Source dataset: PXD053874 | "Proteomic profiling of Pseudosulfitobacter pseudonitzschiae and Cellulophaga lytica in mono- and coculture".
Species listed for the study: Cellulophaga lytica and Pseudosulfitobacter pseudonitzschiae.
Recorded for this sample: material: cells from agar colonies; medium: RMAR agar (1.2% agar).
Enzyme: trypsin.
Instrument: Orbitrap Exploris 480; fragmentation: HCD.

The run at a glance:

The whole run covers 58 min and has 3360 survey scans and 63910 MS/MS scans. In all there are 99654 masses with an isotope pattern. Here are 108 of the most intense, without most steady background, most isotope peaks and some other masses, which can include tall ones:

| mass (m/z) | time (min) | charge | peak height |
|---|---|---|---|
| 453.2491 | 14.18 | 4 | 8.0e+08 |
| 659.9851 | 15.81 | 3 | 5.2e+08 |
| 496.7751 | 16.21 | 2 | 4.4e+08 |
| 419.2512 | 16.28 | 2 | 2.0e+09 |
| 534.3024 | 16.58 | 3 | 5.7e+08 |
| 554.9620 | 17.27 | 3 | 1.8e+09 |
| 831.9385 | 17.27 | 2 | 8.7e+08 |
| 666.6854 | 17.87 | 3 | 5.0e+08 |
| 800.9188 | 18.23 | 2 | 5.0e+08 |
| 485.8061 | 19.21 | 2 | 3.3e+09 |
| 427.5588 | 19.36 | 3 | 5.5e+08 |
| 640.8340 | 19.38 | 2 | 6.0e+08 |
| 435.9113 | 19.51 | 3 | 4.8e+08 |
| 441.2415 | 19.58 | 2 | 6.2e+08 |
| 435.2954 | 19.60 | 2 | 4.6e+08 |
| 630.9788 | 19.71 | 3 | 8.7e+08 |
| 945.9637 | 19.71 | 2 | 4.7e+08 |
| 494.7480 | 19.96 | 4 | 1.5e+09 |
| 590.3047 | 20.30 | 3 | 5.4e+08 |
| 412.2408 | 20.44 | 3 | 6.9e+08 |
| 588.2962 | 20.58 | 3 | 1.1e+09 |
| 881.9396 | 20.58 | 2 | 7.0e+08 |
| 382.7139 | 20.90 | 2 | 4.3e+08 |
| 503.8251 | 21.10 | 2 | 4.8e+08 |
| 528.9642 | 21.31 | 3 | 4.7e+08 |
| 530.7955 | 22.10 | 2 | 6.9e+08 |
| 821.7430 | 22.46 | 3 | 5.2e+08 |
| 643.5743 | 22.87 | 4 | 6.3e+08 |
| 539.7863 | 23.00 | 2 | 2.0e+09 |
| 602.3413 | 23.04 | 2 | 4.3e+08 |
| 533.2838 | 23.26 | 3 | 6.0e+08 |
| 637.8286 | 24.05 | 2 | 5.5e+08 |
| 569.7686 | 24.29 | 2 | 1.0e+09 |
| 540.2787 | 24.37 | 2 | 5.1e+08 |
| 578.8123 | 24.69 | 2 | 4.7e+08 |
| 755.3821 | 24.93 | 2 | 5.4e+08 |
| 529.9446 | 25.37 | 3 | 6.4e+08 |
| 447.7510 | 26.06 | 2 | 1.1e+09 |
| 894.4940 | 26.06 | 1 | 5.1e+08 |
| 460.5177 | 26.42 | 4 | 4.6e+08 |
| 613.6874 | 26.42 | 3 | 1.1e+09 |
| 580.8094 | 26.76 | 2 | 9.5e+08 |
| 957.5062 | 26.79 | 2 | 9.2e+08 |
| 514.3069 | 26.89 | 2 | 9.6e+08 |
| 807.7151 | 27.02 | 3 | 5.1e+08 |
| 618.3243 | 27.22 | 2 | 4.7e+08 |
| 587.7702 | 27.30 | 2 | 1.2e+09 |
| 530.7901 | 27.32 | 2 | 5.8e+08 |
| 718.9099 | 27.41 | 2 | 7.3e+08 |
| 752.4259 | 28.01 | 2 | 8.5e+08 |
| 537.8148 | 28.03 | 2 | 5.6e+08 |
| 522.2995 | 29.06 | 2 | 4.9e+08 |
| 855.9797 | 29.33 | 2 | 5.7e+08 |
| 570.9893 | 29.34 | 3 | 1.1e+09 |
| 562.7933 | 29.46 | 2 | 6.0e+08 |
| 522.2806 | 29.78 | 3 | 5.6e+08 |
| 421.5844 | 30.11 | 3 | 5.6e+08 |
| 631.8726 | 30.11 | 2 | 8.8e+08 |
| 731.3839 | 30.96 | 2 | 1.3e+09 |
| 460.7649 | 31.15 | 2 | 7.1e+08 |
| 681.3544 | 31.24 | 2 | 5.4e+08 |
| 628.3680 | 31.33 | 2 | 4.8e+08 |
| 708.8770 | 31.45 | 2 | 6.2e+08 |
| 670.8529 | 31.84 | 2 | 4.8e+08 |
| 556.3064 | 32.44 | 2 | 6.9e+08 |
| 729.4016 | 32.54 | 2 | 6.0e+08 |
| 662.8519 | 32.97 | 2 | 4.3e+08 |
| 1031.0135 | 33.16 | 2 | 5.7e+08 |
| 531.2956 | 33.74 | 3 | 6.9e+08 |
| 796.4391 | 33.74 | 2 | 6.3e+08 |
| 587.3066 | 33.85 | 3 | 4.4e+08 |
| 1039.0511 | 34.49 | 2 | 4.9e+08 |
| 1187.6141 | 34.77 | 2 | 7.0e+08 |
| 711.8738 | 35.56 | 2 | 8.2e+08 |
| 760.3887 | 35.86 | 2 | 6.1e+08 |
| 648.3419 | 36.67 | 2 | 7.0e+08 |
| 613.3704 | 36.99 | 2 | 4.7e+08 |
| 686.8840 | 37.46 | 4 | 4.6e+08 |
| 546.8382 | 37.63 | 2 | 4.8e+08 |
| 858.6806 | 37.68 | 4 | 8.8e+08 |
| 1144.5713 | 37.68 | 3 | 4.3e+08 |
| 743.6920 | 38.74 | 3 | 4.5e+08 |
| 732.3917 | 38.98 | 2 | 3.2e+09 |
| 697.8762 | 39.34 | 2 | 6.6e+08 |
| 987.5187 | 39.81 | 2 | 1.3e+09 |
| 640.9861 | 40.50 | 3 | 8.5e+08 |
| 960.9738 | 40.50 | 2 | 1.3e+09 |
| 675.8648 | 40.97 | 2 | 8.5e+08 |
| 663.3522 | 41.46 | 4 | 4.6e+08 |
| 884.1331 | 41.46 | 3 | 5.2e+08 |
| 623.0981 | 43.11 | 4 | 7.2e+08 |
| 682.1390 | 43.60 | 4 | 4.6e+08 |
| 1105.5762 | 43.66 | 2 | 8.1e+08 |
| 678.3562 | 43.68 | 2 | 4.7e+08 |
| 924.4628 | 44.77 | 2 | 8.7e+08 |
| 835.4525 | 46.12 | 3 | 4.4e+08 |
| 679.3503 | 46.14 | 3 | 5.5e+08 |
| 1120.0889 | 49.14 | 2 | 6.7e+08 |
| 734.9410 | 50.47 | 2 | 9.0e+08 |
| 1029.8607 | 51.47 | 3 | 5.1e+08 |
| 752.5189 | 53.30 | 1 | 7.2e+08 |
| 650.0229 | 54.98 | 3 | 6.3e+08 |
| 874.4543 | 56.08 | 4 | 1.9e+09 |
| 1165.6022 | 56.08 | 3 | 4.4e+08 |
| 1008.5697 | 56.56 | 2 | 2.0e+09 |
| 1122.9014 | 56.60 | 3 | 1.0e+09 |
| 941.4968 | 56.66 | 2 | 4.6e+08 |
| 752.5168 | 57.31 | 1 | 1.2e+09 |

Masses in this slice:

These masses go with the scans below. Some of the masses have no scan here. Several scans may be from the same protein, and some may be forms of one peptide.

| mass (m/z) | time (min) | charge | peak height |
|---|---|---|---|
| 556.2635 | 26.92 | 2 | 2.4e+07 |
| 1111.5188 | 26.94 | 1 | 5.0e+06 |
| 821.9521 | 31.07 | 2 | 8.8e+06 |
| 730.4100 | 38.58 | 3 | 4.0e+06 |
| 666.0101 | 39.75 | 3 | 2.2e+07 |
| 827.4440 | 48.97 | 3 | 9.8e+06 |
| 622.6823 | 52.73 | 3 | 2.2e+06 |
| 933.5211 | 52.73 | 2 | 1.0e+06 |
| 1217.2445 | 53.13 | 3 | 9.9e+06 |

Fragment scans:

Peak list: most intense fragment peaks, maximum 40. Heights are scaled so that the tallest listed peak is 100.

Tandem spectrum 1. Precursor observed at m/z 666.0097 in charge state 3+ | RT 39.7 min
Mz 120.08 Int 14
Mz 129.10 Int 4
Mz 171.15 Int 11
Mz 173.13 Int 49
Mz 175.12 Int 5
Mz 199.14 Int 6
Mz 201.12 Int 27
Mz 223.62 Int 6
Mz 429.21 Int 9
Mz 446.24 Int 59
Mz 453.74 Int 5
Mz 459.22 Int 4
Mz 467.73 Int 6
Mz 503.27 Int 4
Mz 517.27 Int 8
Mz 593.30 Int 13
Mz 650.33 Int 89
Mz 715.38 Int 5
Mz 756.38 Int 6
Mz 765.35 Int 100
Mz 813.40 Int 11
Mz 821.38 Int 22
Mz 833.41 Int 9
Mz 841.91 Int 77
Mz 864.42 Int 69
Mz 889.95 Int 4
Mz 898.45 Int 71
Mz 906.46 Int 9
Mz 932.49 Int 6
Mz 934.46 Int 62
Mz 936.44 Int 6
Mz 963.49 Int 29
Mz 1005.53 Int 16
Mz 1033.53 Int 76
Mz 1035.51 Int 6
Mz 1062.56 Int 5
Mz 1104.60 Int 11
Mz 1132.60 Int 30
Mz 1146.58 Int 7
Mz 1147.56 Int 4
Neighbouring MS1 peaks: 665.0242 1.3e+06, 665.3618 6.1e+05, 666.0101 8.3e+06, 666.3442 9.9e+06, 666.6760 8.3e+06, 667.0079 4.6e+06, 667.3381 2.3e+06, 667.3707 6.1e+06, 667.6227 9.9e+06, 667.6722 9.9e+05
Peak annotations: nothing assigned
Best candidate: none found

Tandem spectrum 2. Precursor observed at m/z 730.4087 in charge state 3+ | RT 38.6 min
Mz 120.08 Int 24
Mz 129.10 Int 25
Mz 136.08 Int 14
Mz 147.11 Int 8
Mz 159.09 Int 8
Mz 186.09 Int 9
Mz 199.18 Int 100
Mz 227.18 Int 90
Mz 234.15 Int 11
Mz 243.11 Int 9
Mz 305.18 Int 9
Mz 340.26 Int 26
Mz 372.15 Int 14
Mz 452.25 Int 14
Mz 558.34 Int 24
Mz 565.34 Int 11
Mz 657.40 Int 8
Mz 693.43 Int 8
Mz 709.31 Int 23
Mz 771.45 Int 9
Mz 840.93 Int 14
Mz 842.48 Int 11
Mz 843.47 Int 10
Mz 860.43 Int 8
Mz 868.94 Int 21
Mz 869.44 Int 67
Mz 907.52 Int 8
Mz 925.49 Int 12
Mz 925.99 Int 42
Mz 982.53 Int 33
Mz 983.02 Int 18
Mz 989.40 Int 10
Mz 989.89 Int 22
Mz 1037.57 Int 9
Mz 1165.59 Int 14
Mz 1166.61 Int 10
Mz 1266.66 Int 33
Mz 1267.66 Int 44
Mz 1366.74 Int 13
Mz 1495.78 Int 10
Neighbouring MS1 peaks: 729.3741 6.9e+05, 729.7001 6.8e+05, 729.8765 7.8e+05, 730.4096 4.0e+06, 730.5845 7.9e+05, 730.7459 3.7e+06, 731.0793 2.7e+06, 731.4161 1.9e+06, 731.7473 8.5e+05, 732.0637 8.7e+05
Peak annotations:
y1 +K	147.11
y2 +S	234.15
y3 +A	305.18
y4 +F	452.25
y5 +L	565.34
y6 +K	693.43
y8 +DV	907.52
y11 +TEE	1266.66
y16++	868.94
y17++ +L	925.49
b2 +LI	227.18
b3 +I	340.26
y1-H2O	129.10
y16-NH3++	860.43
a2	199.18
int. GQ	186.09
int. GGQ	243.11
int. GGQE	372.15
imm. F	120.08
y11 iso1	1267.66
Best candidate: LIILGGQEVTEEDVKLFASK - 99%
From: Putative two component, sigma54 specific, transcriptional regulator (Celly_0328, F0RHQ4)

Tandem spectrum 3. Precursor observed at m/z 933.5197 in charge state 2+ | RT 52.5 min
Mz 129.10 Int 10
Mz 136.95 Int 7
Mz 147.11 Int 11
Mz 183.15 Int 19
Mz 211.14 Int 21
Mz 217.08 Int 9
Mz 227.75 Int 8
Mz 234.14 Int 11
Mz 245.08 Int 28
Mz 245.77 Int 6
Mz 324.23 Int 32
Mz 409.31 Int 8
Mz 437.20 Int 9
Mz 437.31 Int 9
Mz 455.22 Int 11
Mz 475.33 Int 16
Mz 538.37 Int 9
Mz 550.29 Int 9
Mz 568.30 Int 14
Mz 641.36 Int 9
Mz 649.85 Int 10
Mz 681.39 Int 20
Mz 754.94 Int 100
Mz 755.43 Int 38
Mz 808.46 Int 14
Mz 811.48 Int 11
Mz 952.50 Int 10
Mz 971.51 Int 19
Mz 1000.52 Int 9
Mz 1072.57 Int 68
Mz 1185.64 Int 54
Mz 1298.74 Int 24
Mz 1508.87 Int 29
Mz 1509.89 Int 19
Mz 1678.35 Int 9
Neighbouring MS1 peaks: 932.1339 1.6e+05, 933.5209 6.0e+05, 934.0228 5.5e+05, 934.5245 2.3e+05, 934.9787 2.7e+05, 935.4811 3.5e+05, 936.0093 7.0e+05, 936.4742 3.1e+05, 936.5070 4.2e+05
Peak annotations:
y1 +K	147.11
y2 +S	234.14
y4 +KI	475.33
y7 +FAD	808.46
y8 +Y	971.51
y9 +T	1072.57
y10 +I	1185.64
y11 +L	1298.74
y13 +PL	1508.87
y13++	754.94
y14++ +I	811.48
b2 +ED	245.08
b4 +IP	455.22
b5 +L	568.30
b6 +L	681.39
y1-H2O	129.10
y11-NH3++	641.36
b4-H2O	437.20
b5-H2O	550.29
a2	217.08
int. IP-CO	183.15
int. IP	211.14
int. IPL	324.23
int. IPLL	437.31
Best candidate: EDIPLLITYFADKISK - 99%
From: Putative two component, sigma54 specific, transcriptional regulator (Celly_0328, F0RHQ4)

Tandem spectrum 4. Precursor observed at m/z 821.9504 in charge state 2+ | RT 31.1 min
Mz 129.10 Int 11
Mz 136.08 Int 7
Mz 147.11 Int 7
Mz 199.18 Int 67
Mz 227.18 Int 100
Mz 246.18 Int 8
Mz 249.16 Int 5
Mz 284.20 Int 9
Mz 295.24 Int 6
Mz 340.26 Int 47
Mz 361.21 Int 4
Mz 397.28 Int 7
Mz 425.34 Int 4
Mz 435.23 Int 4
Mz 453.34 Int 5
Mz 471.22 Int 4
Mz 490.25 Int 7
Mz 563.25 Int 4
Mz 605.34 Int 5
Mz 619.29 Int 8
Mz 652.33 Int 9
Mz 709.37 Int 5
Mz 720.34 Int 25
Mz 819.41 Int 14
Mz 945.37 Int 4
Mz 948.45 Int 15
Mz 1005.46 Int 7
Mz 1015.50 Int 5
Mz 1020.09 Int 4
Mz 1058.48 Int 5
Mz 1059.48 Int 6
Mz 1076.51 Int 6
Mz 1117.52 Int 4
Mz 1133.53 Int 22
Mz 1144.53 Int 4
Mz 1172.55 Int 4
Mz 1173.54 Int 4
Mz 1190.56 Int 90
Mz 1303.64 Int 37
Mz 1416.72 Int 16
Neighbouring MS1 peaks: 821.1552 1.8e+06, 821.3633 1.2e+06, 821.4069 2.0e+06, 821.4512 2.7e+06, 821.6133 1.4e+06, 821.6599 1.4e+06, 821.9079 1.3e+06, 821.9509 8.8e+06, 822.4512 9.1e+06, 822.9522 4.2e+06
Compared with scan 2, the neutral mass is about 546.32 Da lighter. Recurring here: that scan's b2, b3 and y1. Moved by the same mass, divided by the ion's charge: that scan's y8 to 361.21 (y3 here), y11 to 720.34 (y6 here), y17++ to 652.33 (y12++ here).
Peak annotations:
y1 +K	147.11
y2 +V	246.18
y3 +D	361.21
y4 +E	490.25
y5 +E	619.29
y6 +T	720.34
y7 +V	819.41
y8 +E	948.45
y9 +Q	1076.51
y10 +G	1133.53
y11 +G	1190.56
y12 +L	1303.64
y12++	652.33
y13 +I	1416.72
b2 +LI	227.18
b3 +I	340.26
b4 +L	453.34
y1-H2O	129.10
y9-NH3	1059.48
y11-H2O	1172.55
a2	199.18
int. ILG	284.20
int. IILG	397.28
y11-H2O iso1	1173.54
Best candidate: LIILGGQEVTEEDVK - 99%
From: Putative two component, sigma54 specific, transcriptional regulator (Celly_0328, F0RHQ4)

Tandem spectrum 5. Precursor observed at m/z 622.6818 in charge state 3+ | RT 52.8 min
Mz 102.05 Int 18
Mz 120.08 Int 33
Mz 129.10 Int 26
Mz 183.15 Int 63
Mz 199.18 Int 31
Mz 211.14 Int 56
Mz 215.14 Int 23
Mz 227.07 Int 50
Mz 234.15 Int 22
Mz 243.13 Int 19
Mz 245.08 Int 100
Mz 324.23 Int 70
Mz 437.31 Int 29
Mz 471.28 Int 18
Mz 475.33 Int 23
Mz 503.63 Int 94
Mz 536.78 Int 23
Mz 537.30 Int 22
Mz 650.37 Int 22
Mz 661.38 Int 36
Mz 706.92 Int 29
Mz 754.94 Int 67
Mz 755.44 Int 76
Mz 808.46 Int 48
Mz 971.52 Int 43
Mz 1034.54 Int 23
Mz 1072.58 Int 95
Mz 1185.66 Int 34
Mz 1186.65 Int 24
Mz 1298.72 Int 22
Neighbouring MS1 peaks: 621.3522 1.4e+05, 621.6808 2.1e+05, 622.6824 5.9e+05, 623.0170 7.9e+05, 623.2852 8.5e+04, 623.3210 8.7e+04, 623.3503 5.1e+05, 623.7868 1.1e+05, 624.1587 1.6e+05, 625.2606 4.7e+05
Same neutral mass as scan 3, in a different charge state and at about the same time. Shared peaks include scan 3's y2, y4, y7, y8, y9, y10, y11 and y13++.
Peak annotations:
y2 +SK	234.15
y4 +KI	475.33
y6 +AD	661.38
y7 +F	808.46
y8 +Y	971.52
y9 +T	1072.58
y9++	536.78
y10 +I	1185.66
y11 +L	1298.72
y13++ +PL	754.94
y13+++	503.63
b2 +ED	245.08
y1-H2O	129.10
b2-H2O	227.07
a1	102.05
int. IP-CO	183.15
int. IP	211.14
int. IT	215.14
int. IPL	324.23
imm. F	120.08
y13++ iso1	755.44
Best candidate: EDIPLLITYFADKISK - 99%
From: Putative two component, sigma54 specific, transcriptional regulator (Celly_0328, F0RHQ4)

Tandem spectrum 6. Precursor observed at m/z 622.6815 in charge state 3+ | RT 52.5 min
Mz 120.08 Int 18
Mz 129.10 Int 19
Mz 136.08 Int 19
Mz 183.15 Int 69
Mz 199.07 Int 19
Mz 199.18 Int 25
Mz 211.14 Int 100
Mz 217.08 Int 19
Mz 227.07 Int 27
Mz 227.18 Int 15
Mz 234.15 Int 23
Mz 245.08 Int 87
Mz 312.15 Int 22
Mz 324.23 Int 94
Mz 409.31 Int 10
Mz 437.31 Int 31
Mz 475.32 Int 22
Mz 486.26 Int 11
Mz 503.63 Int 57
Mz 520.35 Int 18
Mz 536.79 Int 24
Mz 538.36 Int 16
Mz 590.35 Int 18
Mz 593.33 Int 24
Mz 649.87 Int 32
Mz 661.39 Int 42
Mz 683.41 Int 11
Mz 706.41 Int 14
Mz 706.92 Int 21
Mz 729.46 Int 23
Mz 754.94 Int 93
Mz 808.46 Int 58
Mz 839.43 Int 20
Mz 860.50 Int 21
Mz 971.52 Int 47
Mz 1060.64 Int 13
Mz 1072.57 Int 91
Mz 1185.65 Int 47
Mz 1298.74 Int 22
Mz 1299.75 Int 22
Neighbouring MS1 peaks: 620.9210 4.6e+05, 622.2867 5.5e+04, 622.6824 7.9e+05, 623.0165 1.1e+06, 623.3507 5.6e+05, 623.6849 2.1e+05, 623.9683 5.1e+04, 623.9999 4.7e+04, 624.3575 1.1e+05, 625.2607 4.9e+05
Same precursor as scan 5 and at about the same time. The peaks in common include scan 5's y7, y8, y9, y9++, y10, y11, y13++ and y13+++.
Peak annotations:
y2 +SK	234.15
y4 +KI	475.32
y5 +D	590.35
y6 +A	661.39
y7 +F	808.46
y8 +Y	971.52
y8++	486.26
y9 +T	1072.57
y9++	536.79
y10 +I	1185.65
y10++	593.33
y11 +L	1298.74
y11++	649.87
y12++ +L	706.41
y13++ +P	754.94
y13+++	503.63
b2 +ED	245.08
y1-H2O	129.10
b2-H2O	227.07
a2	217.08
int. IP-CO	183.15
int. LL-CO	199.18
int. IP	211.14
int. LL	227.18
int. IPL	324.23
int. IPLL	437.31
int. PLLIT	538.36
imm. F	120.08
imm. Y	136.08
y12++ iso1	706.92
y11 iso1	1299.75
Best candidate: EDIPLLITYFADKISK - 99%
From: Putative two component, sigma54 specific, transcriptional regulator (Celly_0328, F0RHQ4)

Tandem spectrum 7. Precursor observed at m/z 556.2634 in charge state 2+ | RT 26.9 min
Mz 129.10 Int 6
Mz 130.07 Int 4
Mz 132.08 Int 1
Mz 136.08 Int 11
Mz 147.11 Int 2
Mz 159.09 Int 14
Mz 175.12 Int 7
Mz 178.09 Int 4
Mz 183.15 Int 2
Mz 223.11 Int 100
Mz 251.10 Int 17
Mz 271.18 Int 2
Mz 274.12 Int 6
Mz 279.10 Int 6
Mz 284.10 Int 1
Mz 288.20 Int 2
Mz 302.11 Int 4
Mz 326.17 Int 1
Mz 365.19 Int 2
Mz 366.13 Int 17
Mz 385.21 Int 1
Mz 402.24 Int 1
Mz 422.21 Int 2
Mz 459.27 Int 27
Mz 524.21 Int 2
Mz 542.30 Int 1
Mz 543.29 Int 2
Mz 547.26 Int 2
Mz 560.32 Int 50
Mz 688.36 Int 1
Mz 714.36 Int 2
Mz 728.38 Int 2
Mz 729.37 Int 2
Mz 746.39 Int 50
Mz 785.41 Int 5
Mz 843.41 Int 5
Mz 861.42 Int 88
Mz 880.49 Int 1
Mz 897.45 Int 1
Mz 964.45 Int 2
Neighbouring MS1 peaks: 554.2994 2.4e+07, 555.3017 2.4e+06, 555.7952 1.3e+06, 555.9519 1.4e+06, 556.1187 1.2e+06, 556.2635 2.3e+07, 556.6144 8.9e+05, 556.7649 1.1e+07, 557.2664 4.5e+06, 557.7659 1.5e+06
Peak annotations:
y1 +R	175.12
y2 +I	288.20
y3 +N	402.24
y4 +G	459.27
y5 +T	560.32
y6 +W	746.39
y7 +D	861.42
b2 +SY	251.10
b3 +D	366.13
y2-NH3	271.18
y5-H2O	542.30
y5-NH3	543.29
y6-H2O	728.38
y6-NH3	729.37
y6-NH3++	365.19
y7-H2O	843.41
y7-H2O++	422.21
a2	223.11
precursor-H2O++	547.26
int. DW-CO	274.12
int. YD	279.10
int. DW	302.11
imm. Y	136.08
imm. W	159.09
Best candidate: SYDWTGNIR - 99%
From: Putative two component, sigma54 specific, transcriptional regulator (Celly_0328, F0RHQ4)

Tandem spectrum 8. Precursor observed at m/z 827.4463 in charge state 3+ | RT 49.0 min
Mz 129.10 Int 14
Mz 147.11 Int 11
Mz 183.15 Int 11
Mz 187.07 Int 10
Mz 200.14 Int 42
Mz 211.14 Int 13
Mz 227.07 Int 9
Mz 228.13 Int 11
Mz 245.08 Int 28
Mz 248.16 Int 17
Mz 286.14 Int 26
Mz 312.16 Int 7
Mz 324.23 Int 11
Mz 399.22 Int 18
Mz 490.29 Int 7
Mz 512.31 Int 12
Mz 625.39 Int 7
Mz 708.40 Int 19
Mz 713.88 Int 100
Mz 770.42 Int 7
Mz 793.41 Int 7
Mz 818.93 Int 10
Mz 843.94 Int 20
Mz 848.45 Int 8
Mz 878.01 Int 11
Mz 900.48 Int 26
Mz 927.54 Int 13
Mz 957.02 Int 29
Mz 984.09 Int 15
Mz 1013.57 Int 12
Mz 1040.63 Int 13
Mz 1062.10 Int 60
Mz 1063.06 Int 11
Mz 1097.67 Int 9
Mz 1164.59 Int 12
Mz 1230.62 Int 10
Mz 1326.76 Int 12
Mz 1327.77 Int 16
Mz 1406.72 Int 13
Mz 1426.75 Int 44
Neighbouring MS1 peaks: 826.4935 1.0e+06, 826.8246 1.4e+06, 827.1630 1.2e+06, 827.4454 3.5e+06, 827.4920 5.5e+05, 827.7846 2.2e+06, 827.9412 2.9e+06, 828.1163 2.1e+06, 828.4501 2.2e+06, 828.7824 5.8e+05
Against scan 3, the neutral mass is about 614.29 Da heavier. Recurring here: scan 3's b2 and y1. Shifted by that mass, divided by the ion's charge: scan 3's y2 to 848.45 (y8 here), y13++ to 1062.10 (y19++ here).
Peak annotations:
y1 +K	147.11
y8	848.45
y14++	793.41
y15++ +T	843.94
y16++ +I	900.48
y17++ +L	957.02
y18++ +L	1013.57
y19++ +P	1062.10
y19+++	708.40
b2 +ED	245.08
y1-H2O	129.10
y2-H2O	200.14
b2-H2O	227.07
int. IPL	324.23
Best candidate: EDIPLLITYFADKISKEQGTAK - 90%
From: Putative two component, sigma54 specific, transcriptional regulator (Celly_0328, F0RHQ4)

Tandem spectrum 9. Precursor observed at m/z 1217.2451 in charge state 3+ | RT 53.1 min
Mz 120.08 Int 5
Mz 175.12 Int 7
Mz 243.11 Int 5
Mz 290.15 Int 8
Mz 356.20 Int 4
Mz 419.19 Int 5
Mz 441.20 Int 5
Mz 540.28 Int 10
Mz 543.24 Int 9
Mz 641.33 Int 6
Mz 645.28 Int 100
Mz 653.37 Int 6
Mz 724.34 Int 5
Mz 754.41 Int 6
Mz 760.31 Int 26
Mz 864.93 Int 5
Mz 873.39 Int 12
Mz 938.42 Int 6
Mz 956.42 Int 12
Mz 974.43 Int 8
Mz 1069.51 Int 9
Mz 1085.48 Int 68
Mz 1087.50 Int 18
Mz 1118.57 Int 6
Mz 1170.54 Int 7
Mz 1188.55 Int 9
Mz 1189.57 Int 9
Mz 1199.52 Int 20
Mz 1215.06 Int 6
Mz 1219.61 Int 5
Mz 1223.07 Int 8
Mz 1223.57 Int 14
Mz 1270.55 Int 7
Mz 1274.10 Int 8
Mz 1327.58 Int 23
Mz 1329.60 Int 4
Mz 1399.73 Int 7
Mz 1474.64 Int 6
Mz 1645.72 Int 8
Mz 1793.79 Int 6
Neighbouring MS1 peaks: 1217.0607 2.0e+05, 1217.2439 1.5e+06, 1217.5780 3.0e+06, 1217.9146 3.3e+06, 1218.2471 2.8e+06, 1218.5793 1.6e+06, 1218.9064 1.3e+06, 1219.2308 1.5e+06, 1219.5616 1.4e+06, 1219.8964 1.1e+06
Peak annotations: nothing assigned
Best candidate: no reliable match

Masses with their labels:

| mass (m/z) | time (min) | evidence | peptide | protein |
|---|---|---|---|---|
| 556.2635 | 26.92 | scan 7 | SYDWTGNIR | Putative two component, sigma54 specific, transcriptional regulator (F0RHQ4) |
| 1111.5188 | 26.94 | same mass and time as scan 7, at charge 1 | SYDWTGNIR | Putative two component, sigma54 specific, transcriptional regulator (F0RHQ4) |
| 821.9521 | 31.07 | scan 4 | LIILGGQEVTEEDVK | Putative two component, sigma54 specific, transcriptional regulator (F0RHQ4) |
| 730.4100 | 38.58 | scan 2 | LIILGGQEVTEEDVKLFASK | Putative two component, sigma54 specific, transcriptional regulator (F0RHQ4) |
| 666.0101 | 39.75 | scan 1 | not assigned | - |
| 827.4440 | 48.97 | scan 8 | EDIPLLITYFADKISKEQGTAK | Putative two component, sigma54 specific, transcriptional regulator (F0RHQ4) |
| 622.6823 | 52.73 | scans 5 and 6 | EDIPLLITYFADKISK | Putative two component, sigma54 specific, transcriptional regulator (F0RHQ4) |
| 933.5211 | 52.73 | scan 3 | EDIPLLITYFADKISK | Putative two component, sigma54 specific, transcriptional regulator (F0RHQ4) |
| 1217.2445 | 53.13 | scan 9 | not assigned | - |

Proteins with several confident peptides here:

- Scans 2, 3, 4, 5, 6, 7 and 8: 5 peptides of Putative two component, sigma54 specific, transcriptional regulator (Celly_0328, F0RHQ4). These scans cover residues 317-338, 351-359 and 368-387 of its 387 residues.